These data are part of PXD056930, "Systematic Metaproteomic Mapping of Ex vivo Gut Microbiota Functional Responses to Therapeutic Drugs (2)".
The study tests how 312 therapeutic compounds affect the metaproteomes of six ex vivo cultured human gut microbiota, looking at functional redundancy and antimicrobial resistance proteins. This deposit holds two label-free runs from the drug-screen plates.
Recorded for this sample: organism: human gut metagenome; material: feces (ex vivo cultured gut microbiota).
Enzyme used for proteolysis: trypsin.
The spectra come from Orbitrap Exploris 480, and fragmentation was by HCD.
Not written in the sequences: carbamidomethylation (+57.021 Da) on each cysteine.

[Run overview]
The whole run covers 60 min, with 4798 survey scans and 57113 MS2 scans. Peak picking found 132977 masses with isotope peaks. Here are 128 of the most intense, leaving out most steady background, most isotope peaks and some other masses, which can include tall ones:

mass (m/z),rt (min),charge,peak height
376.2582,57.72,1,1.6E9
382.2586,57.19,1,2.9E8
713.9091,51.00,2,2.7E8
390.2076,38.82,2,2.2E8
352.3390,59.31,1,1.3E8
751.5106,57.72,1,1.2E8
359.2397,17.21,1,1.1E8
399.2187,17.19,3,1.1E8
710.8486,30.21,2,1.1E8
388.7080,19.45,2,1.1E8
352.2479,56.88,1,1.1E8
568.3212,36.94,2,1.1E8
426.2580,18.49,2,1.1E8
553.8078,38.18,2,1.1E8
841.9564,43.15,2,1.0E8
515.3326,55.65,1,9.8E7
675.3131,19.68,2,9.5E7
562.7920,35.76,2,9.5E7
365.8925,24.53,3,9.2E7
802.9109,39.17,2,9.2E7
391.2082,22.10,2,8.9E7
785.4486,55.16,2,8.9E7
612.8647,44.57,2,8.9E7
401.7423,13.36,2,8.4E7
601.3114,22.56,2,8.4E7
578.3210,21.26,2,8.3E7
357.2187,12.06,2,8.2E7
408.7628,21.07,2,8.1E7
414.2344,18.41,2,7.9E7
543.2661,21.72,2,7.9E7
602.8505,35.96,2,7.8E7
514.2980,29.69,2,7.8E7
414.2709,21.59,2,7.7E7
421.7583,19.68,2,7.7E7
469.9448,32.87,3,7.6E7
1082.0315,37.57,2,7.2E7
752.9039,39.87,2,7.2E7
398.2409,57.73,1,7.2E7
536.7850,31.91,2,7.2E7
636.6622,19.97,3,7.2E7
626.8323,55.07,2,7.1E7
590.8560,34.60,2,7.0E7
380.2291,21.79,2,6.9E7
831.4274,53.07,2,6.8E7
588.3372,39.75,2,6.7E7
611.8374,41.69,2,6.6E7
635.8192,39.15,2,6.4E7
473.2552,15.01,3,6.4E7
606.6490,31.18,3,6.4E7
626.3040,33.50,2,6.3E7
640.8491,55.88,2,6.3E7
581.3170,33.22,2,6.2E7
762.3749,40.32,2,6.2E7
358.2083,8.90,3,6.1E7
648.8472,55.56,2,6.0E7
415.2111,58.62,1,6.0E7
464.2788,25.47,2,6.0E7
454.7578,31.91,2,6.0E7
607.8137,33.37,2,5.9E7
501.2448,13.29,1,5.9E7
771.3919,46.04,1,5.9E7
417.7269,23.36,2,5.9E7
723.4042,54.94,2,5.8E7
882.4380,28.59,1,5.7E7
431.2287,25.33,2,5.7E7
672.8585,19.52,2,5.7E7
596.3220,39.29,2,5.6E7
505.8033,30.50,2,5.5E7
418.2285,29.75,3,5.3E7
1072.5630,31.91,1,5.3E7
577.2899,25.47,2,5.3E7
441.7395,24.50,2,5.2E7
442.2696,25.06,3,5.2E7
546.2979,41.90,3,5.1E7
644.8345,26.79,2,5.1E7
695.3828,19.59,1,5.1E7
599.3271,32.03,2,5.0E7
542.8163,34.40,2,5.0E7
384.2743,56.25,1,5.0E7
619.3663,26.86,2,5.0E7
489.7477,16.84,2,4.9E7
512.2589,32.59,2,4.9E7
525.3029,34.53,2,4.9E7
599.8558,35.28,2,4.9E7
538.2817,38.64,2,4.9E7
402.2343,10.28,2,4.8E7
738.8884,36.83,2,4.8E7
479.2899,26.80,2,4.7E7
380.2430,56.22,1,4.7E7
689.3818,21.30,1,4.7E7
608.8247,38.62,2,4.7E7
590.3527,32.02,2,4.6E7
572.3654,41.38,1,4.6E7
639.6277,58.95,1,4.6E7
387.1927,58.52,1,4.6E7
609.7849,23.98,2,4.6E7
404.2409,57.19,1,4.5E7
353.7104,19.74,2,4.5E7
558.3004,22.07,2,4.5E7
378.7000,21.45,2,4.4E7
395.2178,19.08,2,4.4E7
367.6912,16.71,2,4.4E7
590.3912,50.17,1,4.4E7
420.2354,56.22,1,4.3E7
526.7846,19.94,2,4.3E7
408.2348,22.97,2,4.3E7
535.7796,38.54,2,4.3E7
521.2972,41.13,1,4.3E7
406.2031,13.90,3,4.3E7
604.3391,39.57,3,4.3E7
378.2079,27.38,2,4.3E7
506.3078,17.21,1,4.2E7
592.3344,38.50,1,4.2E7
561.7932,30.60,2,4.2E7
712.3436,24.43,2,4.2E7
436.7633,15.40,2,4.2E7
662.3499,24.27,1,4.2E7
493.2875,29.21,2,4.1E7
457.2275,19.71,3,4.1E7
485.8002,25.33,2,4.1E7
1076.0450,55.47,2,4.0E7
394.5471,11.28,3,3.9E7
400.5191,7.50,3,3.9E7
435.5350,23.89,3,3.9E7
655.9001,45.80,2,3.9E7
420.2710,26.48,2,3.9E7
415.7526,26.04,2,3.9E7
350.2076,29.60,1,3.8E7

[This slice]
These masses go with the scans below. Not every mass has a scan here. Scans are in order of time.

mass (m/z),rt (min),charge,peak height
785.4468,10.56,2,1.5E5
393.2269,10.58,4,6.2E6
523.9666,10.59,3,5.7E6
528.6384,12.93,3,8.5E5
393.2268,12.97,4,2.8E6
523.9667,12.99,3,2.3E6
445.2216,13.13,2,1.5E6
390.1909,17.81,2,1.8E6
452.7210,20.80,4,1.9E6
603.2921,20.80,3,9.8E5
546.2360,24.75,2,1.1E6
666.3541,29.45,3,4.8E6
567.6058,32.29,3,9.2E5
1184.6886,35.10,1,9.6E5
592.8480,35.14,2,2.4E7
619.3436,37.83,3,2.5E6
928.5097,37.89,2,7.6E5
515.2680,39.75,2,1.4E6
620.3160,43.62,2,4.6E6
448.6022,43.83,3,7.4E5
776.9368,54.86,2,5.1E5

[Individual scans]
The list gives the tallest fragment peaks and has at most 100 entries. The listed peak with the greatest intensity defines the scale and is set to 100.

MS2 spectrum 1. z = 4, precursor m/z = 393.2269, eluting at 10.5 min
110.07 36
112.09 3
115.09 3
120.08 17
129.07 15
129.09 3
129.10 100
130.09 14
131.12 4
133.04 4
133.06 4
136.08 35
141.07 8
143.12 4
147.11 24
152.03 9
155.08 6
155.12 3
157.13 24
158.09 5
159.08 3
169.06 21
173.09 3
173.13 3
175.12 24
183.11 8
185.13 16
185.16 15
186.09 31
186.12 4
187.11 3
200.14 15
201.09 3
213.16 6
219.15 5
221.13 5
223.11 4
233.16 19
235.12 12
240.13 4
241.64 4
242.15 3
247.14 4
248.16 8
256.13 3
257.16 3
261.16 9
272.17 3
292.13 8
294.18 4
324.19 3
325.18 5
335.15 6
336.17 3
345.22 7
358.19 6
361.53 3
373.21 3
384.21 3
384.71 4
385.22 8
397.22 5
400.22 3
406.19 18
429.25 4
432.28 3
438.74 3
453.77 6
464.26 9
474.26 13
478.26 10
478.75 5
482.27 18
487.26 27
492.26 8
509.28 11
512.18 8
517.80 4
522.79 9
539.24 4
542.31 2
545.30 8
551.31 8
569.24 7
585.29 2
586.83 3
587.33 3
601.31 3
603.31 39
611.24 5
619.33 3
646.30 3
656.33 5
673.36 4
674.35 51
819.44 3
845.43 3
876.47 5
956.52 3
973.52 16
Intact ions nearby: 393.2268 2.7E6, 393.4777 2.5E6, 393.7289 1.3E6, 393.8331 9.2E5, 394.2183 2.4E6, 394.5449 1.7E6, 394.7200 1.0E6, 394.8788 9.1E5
Labelled peaks: 129.10 is y1-H2O+ | 110.07 is imm H | 186.09 is b2+ | 487.26 is y9++ | 147.11 is y1+ | 169.06 is b2-NH3+ | 482.27 is y4+ | 973.52 is y9+ | 130.09 is y1-NH3+ | 478.26 is y9-H2O++ | 464.26 is y4-H2O+ | 492.26 is PGSIH internal | 248.16 is y2+ | 385.22 is y3+ | 551.31 is y10++ | 358.19 is y6-NH3++ | 325.18 is y9+++ | 478.75 is y9-NH3++ | 158.09 is a2+ | 876.47 is y8+ | 241.64 is y4++ | 429.25 is y12+++ | 619.33 is y5+ | 601.31 is y5-H2O+ | 587.33 is y11++ M+1 | 586.83 is y11++ | 257.16 is a3+ | 438.74 is y8++ | 336.17 is PHT internal | 819.44 is y7+ | 542.31 is y10-H2O++
Assignment: GQVLAKPGSIHPHTK (confidence 99%)

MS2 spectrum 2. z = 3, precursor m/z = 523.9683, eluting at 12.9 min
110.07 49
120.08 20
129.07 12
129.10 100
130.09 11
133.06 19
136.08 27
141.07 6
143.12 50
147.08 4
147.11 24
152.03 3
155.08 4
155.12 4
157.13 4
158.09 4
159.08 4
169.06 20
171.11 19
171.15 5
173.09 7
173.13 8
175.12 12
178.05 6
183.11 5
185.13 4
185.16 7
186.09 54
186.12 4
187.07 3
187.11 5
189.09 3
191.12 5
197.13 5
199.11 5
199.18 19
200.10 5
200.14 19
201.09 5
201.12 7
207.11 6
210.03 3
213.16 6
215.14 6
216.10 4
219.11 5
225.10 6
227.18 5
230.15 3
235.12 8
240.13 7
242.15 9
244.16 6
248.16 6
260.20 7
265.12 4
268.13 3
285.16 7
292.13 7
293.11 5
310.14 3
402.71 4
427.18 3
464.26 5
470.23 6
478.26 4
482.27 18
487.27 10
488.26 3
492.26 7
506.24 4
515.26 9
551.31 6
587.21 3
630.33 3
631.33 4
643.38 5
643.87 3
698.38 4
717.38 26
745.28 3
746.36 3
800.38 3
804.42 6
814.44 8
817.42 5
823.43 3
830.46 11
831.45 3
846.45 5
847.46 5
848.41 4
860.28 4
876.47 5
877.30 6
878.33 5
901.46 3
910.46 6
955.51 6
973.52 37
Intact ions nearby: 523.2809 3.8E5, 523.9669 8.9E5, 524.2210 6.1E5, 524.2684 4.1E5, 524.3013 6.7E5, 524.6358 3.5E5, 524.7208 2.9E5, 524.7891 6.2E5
Same neutral mass as scan 1, at another charge, but 2 min later. The peaks in common include scan 1's b2+, y1+, y2+, y4+, y8+, y9+, y9++ and y10++.
Labelled peaks: 129.10 is y1-H2O+ | 186.09 is b2+ | 110.07 is imm H | 973.52 is y9+ | 147.11 is y1+ | 169.06 is b2-NH3+ | 482.27 is y4+ | 130.09 is y1-NH3+ | 487.27 is y9++ | 285.16 is b3+ | 492.26 is PGSIH internal | 955.51 is y9-H2O+ | 248.16 is y2+ | 551.31 is y10++ | 464.26 is y4-H2O+ | 643.38 is y12++ | 876.47 is y8+ | 478.26 is y9-H2O++ | 158.09 is a2+ | 268.13 is b3-NH3+ | 230.15 is y2-H2O+
Assignment: GQVLAKPGSIHPHTK (confidence 99%)

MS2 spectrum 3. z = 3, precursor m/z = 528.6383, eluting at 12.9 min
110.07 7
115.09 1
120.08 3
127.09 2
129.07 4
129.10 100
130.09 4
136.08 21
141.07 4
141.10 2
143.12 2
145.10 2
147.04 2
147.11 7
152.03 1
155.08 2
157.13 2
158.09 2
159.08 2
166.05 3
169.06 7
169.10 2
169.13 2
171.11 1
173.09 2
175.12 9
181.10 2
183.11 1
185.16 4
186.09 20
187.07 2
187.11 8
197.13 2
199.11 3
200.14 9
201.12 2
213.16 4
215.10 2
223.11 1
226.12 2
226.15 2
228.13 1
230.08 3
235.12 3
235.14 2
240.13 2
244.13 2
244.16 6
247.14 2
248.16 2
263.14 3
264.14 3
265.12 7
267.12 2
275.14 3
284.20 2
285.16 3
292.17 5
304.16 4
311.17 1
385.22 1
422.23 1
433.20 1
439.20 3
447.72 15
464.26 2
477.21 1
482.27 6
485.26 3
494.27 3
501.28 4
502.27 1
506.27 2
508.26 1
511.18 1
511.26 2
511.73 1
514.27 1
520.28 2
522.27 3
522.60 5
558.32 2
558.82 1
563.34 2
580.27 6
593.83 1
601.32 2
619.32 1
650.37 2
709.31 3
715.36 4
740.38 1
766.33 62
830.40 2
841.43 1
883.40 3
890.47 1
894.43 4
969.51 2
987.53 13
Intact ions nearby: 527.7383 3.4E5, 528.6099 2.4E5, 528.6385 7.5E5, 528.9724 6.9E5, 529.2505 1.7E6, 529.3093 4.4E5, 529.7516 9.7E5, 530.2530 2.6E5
Labelled peaks: -
Assignment: none found

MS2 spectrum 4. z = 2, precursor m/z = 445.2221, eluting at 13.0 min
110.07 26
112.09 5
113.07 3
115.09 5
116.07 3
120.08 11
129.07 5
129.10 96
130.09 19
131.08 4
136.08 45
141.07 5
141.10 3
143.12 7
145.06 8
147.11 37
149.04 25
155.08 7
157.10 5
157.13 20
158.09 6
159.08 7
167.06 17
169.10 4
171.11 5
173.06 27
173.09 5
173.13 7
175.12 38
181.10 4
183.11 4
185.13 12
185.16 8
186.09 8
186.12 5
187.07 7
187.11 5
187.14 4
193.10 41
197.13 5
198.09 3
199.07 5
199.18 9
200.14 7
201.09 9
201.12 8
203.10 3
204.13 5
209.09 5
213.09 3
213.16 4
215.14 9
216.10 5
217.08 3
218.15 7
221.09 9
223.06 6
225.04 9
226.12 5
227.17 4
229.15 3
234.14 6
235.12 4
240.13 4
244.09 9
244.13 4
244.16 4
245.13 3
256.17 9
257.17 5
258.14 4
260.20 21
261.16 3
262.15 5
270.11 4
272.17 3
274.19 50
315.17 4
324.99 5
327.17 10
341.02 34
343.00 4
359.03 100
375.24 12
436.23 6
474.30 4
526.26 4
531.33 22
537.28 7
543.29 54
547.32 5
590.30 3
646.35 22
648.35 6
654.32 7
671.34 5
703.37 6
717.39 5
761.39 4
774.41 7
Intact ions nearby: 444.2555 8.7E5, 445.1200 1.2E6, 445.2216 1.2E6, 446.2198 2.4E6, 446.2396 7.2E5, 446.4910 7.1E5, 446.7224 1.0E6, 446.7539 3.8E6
Labelled peaks: 175.12 is y1+ | 173.06 is b2+ | 646.35 is y6+ | 531.33 is y5+ | 375.24 is y3+ | 244.09 is b3+ | 145.06 is a2+ | 774.41 is y8+ | 158.09 is y1-NH3+ | 262.15 is y2+ | 257.17 is y5-H2O++ | 216.10 is a3+ | 112.09 is imm R-NH3 | 717.39 is y7+ | 315.17 is y6-NH3++ | 474.30 is y4+ | 245.13 is y2-NH3+
Assignment: DGADGVISR (confidence 99%)

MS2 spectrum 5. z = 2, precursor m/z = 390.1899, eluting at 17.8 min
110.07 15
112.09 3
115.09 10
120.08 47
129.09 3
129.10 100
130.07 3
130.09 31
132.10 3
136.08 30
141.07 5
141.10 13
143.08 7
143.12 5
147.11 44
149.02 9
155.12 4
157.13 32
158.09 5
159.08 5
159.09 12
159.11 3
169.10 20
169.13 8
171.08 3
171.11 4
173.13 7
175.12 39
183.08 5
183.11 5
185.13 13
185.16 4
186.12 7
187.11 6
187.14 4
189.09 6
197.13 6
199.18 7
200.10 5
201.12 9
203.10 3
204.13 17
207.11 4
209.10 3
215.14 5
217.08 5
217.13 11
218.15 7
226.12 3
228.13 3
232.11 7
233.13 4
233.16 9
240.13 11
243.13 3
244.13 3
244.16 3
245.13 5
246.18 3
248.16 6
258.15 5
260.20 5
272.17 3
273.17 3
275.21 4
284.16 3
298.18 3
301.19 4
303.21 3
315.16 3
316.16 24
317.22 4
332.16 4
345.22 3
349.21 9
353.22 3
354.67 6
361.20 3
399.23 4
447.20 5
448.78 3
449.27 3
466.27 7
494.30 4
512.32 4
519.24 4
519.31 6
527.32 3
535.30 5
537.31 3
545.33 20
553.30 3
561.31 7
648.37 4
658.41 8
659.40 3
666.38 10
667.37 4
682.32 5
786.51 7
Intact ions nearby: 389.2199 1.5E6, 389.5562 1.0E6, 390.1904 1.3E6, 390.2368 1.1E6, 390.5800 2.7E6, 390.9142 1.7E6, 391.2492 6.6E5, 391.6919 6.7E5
Labelled peaks: -
Assignment: unknown

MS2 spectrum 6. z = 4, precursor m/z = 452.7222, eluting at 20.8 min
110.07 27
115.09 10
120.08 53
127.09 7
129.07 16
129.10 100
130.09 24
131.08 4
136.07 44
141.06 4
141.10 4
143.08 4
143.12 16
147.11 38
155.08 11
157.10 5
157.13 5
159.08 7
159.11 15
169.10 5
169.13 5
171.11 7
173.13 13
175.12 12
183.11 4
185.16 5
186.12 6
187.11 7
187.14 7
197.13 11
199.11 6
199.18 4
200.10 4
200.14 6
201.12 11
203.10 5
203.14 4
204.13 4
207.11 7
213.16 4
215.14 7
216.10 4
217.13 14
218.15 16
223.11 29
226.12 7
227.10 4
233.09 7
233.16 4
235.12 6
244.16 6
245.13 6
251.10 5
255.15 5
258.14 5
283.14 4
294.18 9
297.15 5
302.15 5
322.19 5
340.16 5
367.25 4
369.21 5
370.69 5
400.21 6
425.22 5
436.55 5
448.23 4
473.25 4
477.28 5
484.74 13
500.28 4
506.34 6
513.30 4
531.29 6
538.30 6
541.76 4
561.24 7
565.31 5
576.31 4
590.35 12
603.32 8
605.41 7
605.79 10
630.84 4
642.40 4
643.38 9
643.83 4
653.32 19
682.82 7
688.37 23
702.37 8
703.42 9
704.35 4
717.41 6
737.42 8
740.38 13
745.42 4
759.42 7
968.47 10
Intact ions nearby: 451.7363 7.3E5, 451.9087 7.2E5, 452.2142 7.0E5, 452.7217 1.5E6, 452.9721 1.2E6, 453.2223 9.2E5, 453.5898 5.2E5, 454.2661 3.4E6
Labelled peaks: 129.10 is y1-H2O+ | 120.08 is imm F | 147.11 is y1+ | 110.07 is imm H | 130.09 is y1-NH3+ | 129.07 is b2+ | 740.38 is y6+ | 484.74 is y8++ | 605.79 is y11++ | 968.47 is y8+ | 603.32 is y5+ | 226.12 is GAP internal | 682.82 is y13++ | 297.15 is b4+ | 258.14 is y2-NH3+ | 436.55 is y12+++ | 302.15 is PFG internal | 340.16 is PGAN internal | 370.69 is y6++ | 541.76 is y9++ | 283.14 is ANP internal | 200.10 is b3+
Assignment: AGAPFGPGANPMHGRDQK (confidence 99%)

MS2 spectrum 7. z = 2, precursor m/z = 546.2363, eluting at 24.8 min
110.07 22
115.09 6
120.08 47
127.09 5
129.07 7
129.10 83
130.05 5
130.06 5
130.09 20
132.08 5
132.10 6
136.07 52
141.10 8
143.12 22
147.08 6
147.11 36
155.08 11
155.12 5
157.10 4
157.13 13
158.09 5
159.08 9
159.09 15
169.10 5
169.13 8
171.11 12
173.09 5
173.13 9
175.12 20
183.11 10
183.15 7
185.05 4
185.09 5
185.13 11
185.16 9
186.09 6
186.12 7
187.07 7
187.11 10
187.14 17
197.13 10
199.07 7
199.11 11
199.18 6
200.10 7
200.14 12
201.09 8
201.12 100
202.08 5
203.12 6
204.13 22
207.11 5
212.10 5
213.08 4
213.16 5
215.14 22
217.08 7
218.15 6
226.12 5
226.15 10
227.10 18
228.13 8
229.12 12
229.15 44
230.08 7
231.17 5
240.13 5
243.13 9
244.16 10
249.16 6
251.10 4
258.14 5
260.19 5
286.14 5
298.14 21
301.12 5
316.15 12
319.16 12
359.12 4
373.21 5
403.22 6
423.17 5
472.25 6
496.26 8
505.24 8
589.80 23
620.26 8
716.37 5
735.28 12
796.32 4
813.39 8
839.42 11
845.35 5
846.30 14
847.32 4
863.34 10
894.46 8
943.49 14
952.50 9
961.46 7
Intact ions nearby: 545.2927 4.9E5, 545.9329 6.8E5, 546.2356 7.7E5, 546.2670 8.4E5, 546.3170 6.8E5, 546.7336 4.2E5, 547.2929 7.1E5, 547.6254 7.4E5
Labelled peaks: 201.12 is a2+ | 129.10 is y1-H2O+ | 147.11 is y1+ | 204.13 is y2+ | 130.09 is y1-NH3+ | 159.09 is imm W | 846.30 is y7-NH3+ | 229.12 is b2+ | 319.16 is y3+ | 735.28 is y6+ | 863.34 is y7+ | 187.11 is y2-NH3+ | 505.24 is y4+ | 620.26 is y5+ | 186.12 is y2-H2O+ | 845.35 is y7-H2O+ | 423.17 is y7-H2O++
Assignment: DIQDDWDGK (confidence 99%)

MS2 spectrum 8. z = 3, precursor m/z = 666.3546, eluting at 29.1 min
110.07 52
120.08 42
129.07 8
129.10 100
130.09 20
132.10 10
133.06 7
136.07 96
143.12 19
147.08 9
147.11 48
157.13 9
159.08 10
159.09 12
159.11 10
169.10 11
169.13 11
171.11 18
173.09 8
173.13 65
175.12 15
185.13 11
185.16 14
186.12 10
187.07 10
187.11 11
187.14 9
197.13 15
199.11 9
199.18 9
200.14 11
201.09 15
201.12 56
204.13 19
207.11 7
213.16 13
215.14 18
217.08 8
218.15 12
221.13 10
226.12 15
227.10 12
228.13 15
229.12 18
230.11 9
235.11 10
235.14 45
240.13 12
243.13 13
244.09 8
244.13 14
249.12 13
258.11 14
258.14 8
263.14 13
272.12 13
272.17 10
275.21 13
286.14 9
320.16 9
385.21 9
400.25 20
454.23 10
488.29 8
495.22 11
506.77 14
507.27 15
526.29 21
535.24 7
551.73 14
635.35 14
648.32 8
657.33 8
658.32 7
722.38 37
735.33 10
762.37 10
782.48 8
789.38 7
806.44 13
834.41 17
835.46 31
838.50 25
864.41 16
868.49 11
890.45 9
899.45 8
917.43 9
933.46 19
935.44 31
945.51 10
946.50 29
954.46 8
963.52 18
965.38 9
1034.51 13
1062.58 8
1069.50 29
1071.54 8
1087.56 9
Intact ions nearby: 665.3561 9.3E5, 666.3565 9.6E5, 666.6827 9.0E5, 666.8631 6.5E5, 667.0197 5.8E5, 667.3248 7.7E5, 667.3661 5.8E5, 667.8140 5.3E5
Labelled peaks: 129.10 is y1-H2O+ | 136.07 is imm Y | 173.13 is a2+ | 201.12 is b2+ | 147.11 is y1+ | 120.08 is imm F | 722.38 is y6+ | 835.46 is y7+ | 935.44 is b9+ | 946.50 is y8-NH3+ | 130.09 is y1-NH3+ | 963.52 is y8+ | 864.41 is b8+ | 275.21 is y2+ | 1034.51 is b10+ | 187.11 is y3-NH3++ | 945.51 is y8-H2O+ | 890.45 is y16-NH3++ | 917.43 is b9-H2O+ | 1062.58 is y9+ | 658.32 is b13-NH3++
Assignment: TVEKDGYAAVQLGFQDKK (confidence 90%)

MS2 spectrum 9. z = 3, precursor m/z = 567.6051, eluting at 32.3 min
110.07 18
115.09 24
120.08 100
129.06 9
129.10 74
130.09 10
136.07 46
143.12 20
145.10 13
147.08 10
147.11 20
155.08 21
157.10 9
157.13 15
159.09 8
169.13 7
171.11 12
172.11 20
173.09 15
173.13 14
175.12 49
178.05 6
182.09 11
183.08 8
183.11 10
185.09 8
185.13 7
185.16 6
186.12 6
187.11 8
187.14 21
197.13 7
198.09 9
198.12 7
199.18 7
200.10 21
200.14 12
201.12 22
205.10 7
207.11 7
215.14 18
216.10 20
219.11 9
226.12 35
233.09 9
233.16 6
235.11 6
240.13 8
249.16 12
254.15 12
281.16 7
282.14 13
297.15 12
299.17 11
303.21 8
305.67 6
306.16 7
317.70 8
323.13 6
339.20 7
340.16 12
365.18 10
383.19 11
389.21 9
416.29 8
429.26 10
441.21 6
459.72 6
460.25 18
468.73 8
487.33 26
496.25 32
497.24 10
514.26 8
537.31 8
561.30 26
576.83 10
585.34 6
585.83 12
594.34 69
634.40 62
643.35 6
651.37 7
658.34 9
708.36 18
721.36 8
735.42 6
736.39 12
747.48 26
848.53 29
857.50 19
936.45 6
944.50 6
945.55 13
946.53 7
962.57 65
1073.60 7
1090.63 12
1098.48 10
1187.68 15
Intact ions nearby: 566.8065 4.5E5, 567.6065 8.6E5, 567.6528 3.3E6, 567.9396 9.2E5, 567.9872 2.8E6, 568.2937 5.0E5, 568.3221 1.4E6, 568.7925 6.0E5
Labelled peaks: 120.08 is imm F | 175.12 is y1+ | 561.30 is y5+ | 187.14 is a2+ | 215.14 is b2+ | 460.25 is y4+ | 708.36 is y6+ | 1098.48 is y10+ | 389.21 is y3+ | 197.13 is b2-H2O+
Assignment: LTMEKGDSMFTAVDR (confidence 99%)
Looks chimeric with: QAVTNPQNTLFAIKR (3+), giving 200.10 is b2+ | 299.17 is b3+ | 303.21 is y2+ | 416.29 is y3+ | 487.33 is y4+ | 514.26 is b5+ | 634.40 is y5+ | 747.48 is y6+ | 848.53 is y7+ | 962.57 is y8+ | 1090.63 is y9+ | 1187.68 is y10+

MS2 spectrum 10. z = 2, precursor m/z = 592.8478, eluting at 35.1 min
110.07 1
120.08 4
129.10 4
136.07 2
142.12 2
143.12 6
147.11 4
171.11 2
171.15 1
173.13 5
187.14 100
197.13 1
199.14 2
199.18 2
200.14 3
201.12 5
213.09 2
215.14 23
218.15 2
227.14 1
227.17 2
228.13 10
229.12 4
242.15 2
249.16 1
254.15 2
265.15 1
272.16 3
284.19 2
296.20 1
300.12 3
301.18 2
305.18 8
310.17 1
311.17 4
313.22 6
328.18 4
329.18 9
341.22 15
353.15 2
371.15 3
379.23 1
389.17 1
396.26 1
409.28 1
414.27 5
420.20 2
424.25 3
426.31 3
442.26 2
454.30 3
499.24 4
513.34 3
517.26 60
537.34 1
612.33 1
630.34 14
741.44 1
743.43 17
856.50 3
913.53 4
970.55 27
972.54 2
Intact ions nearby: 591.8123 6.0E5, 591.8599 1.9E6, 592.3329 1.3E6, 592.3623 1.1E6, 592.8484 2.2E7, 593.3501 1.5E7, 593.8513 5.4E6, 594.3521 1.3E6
Labelled peaks: 187.14 is a2+ | 517.26 is y5+ | 970.55 is y10+ | 215.14 is b2+ | 743.43 is y7+ | 341.22 is LGGI internal | 630.34 is y6+ | 228.13 is LGG internal | 329.18 is b4+ | 305.18 is y3+ | 143.12 is LG-CO internal | 414.27 is a5+ | 201.12 is y2-NH3+ | 913.53 is y9+ | 311.17 is b4-H2O+ | 147.11 is y1+ | 129.10 is y1-H2O+ | 499.24 is y5-H2O+ | 371.15 is PDSA internal | 272.16 is b3+ | 424.25 is b5-H2O+ | 200.14 is y2-H2O+ | 856.50 is y8+ | 300.12 is PDS internal | 227.17 is II internal | 442.26 is b5+ | 199.18 is II-CO internal | 420.20 is y4+ | 254.15 is b3-H2O+ | 213.09 is PD internal | 301.18 is a4+ | 171.11 is LG internal | 218.15 is y2+ | 284.19 is GII internal | 612.33 is y6-H2O+ | 197.13 is b2-H2O+ | 537.34 is b6-H2O+
Assignment: TLGGIIIPDSAK (confidence 99%)

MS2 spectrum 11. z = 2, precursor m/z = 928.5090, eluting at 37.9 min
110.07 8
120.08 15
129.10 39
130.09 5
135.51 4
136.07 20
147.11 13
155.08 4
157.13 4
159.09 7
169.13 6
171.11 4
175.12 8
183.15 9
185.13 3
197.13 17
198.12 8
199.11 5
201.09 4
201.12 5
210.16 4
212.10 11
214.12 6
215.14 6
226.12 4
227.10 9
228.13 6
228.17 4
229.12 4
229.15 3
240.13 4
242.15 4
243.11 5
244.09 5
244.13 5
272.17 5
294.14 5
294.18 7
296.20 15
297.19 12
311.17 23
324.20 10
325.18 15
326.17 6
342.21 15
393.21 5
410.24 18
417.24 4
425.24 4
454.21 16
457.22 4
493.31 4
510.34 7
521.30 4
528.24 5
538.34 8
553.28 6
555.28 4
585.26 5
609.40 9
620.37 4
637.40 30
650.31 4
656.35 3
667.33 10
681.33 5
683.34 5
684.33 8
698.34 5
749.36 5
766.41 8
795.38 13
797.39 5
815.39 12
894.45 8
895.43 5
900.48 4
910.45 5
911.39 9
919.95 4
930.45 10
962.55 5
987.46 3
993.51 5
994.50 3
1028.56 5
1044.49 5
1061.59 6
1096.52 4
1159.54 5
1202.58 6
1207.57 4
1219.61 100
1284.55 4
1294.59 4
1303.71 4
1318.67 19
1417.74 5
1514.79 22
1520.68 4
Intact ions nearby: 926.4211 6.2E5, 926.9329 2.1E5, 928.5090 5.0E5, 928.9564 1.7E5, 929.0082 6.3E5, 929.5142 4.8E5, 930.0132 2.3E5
Labelled peaks: 1219.61 is y10+ | 129.10 is y1-H2O+ | 637.40 is b6+ | 311.17 is VNP internal | 1514.79 is y13+ | 1318.67 is y11+ | 410.24 is VNPV internal | 197.13 is PV internal | 454.21 is y3+ | 325.18 is b3-NH3+ | 120.08 is imm F | 342.21 is b3+ | 296.20 is PVV internal | 147.11 is y1+ | 795.38 is y6+ | 212.10 is NP internal | 667.33 is PEVVNQ internal | 324.20 is b3-H2O+ | 609.40 is a6+ | 227.10 is PE internal | 894.45 is y7+ | 538.34 is b5+ | 510.34 is a5+ | 294.18 is y2+ | 553.28 is y4+ | 169.13 is PV-CO internal | 1202.58 is y10-NH3+ | 326.17 is VPE internal | 228.13 is QV internal | 214.12 is VN internal | 130.09 is y1-NH3+ | 993.51 is y8+ | 199.11 is PE-CO internal | 681.33 is y5+ | 1417.74 is y12+ | 243.11 is NQ internal | 201.12 is EV-CO internal | 210.16 is b2-H2O+ | 229.12 is EV internal | 425.24 is VVPE internal | 620.37 is b6-NH3+ | 521.30 is b5-NH3+ | 228.17 is b2+
Assignment: KVNPVVPEVVNQVCFK (confidence 99%)

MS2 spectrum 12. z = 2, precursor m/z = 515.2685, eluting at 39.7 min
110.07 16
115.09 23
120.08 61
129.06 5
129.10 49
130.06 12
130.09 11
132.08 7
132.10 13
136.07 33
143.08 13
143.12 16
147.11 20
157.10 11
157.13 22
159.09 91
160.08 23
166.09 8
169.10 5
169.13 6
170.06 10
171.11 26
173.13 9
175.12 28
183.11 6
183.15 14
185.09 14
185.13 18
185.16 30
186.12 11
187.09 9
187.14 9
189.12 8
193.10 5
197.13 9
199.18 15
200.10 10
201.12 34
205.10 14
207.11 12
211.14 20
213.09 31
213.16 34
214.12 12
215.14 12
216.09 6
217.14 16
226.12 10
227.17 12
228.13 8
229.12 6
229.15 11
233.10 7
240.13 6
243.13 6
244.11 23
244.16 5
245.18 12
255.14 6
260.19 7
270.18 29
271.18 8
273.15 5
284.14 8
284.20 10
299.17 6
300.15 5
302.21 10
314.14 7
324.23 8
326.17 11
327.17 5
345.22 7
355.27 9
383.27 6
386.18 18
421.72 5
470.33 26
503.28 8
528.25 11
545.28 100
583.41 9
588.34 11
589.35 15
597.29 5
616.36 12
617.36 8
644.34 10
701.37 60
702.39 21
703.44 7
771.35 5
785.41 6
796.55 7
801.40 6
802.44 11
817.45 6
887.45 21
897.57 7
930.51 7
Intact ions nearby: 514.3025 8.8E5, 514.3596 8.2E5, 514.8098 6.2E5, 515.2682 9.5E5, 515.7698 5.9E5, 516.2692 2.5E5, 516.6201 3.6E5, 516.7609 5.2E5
Labelled peaks: 545.28 is y4+ | 159.09 is imm W | 701.37 is y6+ | 175.12 is y1+ | 115.09 is a2+ | 887.45 is y7+ | 386.18 is b4+ | 143.08 is b2+ | 528.25 is y4-NH3+ | 644.34 is y5+ | 273.15 is y4++
Assignment: AAWGVPWSR (confidence 99%)

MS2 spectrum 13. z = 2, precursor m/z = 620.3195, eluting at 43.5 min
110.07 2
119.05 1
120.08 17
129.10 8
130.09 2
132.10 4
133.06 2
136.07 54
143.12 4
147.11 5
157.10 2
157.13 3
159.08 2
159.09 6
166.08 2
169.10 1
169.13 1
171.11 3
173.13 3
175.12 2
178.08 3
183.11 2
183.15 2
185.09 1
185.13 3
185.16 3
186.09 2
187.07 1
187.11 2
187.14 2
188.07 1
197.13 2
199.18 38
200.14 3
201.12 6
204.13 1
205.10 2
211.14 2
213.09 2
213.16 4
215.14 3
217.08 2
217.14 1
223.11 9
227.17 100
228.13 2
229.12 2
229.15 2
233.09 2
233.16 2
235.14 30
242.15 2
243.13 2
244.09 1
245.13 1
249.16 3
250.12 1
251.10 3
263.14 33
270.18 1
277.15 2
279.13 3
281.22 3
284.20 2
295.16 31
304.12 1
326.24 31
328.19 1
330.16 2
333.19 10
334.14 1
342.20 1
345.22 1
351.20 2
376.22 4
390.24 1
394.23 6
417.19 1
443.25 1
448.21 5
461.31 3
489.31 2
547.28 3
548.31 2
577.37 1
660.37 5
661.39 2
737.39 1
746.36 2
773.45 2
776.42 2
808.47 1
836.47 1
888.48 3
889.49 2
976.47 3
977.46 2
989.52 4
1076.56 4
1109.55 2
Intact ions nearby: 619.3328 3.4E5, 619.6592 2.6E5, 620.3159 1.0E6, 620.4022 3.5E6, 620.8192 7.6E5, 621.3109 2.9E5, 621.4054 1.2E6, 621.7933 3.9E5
Labelled peaks: 136.07 is imm Y | 326.24 is ILV internal | 333.19 is y2+ | 223.11 is a2+ | 129.10 is y1-H2O+ | 159.09 is imm W | 147.11 is y1+ | 448.21 is y3+ | 660.37 is y5+ | 1076.56 is y9+ | 989.52 is y8+ | 251.10 is b2+ | 547.28 is y4+ | 888.48 is y7+ | 130.09 is y1-NH3+ | 773.45 is y6+ | 330.16 is TDI internal | 233.09 is b2-H2O+ | 417.19 is STDI internal | 334.14 is b3-H2O+ | 328.19 is LVD internal | 443.25 is TDIL internal | 342.20 is DIL internal
Assignment: YSTDILVDWK (confidence 99%)

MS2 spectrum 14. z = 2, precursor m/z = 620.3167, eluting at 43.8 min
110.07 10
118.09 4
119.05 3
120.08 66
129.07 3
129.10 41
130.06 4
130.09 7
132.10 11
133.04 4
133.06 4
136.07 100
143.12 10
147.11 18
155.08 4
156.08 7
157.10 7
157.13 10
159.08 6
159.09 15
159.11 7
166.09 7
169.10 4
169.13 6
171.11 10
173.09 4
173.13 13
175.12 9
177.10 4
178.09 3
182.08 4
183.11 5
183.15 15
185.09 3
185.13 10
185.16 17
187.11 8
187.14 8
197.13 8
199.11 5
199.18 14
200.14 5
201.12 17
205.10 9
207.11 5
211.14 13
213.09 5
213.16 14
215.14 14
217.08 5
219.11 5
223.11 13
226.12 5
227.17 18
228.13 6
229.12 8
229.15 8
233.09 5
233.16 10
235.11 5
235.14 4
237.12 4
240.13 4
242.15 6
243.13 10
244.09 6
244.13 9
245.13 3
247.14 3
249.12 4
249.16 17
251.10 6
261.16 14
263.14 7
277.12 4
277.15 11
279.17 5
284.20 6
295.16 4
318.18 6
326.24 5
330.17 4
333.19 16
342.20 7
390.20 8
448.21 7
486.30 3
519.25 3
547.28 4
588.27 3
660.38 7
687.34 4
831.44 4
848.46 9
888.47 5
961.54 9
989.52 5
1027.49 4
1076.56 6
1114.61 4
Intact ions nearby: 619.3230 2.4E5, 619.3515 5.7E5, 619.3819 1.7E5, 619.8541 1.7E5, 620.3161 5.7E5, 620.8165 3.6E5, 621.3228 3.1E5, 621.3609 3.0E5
The same precursor as scan 13 and at about the same time. Shared peaks include scan 13's y1+, y2+, y3+, y4+, y5+, y7+, y8+ and y9+.
Labelled peaks: 136.07 is imm Y | 129.10 is y1-H2O+ | 147.11 is y1+ | 333.19 is y2+ | 159.09 is imm W | 223.11 is a2+ | 448.21 is y3+ | 660.38 is y5+ | 342.20 is DIL internal | 130.09 is y1-NH3+ | 1076.56 is y9+ | 251.10 is b2+ | 888.47 is y7+ | 989.52 is y8+ | 233.09 is b2-H2O+ | 326.24 is ILV internal | 547.28 is y4+ | 330.17 is TDI internal
Assignment: YSTDILVDWK (confidence 99%)

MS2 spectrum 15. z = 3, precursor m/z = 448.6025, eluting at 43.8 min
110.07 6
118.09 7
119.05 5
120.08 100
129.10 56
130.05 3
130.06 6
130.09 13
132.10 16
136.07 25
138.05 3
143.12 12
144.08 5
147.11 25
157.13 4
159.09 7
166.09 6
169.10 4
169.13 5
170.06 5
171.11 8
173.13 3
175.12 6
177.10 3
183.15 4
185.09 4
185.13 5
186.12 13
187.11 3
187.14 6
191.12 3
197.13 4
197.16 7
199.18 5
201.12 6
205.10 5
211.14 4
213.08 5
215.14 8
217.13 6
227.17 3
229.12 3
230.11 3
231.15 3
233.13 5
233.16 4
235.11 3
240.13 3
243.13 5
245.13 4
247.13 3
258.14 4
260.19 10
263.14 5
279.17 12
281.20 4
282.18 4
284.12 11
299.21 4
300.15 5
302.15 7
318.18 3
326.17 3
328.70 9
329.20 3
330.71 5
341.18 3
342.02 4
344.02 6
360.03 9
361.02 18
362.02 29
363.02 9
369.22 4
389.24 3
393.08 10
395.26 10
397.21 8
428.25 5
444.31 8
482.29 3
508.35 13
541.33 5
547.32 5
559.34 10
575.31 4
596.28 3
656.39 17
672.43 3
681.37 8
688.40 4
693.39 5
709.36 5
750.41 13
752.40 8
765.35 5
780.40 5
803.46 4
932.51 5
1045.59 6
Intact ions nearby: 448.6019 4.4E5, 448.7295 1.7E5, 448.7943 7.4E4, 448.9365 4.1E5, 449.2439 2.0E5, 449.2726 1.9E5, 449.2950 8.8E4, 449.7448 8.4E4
Labelled peaks: 120.08 is imm F | 129.10 is y1-H2O+ | 147.11 is y1+ | 656.39 is y6+ | 130.09 is y1-NH3+ | 143.12 is a2+ | 284.12 is PDA internal | 260.19 is y2+ | 559.34 is y5+ | 395.26 is b4-NH3+ | 328.70 is y6++ | 171.11 is b2+ | 397.21 is PDAL internal | 444.31 is y4+ | 187.14 is y3++ | 1045.59 is y9+ | 541.33 is b5+ | 932.51 is y8+ | 428.25 is GKLE internal | 300.15 is DAL internal | 688.40 is b6+ | 282.18 is b3-NH3+ | 299.21 is b3+ | 803.46 is y7+ | 281.20 is b3-H2O+
Assignment: IGKLEFPDALLK (confidence 99%)

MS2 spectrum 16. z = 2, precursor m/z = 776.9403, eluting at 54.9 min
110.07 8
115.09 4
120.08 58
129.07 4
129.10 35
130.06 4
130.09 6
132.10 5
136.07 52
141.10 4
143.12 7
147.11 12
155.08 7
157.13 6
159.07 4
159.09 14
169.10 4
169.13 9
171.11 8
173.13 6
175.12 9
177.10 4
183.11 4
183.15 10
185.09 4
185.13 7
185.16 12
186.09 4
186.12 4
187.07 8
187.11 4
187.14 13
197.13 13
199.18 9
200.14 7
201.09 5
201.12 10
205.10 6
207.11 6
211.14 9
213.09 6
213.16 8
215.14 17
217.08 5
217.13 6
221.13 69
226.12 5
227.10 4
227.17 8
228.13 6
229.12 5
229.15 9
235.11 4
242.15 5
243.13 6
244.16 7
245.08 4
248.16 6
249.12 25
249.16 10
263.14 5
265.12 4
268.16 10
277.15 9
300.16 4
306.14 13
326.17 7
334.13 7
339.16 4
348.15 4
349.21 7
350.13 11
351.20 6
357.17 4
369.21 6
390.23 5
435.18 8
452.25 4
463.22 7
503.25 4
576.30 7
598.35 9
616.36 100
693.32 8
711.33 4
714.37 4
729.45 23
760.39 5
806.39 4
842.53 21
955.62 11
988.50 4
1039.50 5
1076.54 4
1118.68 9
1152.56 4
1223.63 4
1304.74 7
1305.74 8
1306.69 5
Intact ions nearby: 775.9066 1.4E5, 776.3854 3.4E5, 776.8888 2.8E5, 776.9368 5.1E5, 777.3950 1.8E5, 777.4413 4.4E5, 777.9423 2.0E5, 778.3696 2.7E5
Labelled peaks: 616.36 is y6+ | 221.13 is a2+ | 120.08 is imm F | 136.07 is imm Y | 129.10 is y1-H2O+ | 249.12 is b2+ | 729.45 is y7+ | 842.53 is y8+ | 215.14 is LT internal | 187.14 is LT-CO internal | 197.13 is LT-H2O internal | 306.14 is b3+ | 147.11 is y1+ | 955.62 is y9+ | 350.13 is GEY internal | 183.15 is IP-CO internal | 268.16 is IPG internal | 249.16 is YL-CO internal | 598.35 is y6-H2O+ | 277.15 is YL internal | 1118.68 is y10+ | 199.18 is LL-CO internal | 211.14 is IP internal | 693.32 is b6-H2O+ | 1305.74 is y12+ M+1 | 435.18 is b4+ | 171.11 is GL internal | 187.07 is GE internal | 227.17 is LL internal | 349.21 is y3+ | 1304.74 is y12+ | 334.13 is FGE internal | 155.08 is PG internal | 143.12 is GL-CO internal | 463.22 is GEYL internal | 130.09 is y1-NH3+ | 369.21 is PGLT internal | 248.16 is y2+ | 205.10 is FG internal | 390.23 is YLL internal | 806.39 is b7-H2O+ | 711.33 is b6+ | 177.10 is FG-CO internal | 159.07 is GE-CO internal
Assignment: TFGEYLLIPGLTTK (confidence 90%)

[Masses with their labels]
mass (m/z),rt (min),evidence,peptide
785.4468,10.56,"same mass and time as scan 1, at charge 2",GQVLAKPGSIHPHTK
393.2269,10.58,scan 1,GQVLAKPGSIHPHTK
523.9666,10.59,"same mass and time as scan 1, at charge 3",GQVLAKPGSIHPHTK
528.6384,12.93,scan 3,unassigned
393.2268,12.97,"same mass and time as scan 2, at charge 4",GQVLAKPGSIHPHTK
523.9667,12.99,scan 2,GQVLAKPGSIHPHTK
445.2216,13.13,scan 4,DGADGVISR
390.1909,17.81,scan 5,unassigned
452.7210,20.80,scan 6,AGAPFGPGANPMHGRDQK
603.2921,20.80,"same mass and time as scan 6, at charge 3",AGAPFGPGANPMHGRDQK
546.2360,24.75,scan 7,DIQDDWDGK
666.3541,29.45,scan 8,TVEKDGYAAVQLGFQDKK
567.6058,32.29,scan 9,LTMEKGDSMFTAVDR
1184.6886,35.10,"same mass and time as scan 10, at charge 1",TLGGIIIPDSAK
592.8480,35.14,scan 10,TLGGIIIPDSAK
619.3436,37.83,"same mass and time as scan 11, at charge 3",KVNPVVPEVVNQVCFK
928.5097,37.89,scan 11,KVNPVVPEVVNQVCFK
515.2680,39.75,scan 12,AAWGVPWSR
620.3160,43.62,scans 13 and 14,YSTDILVDWK
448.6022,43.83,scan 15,IGKLEFPDALLK
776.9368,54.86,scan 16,TFGEYLLIPGLTTK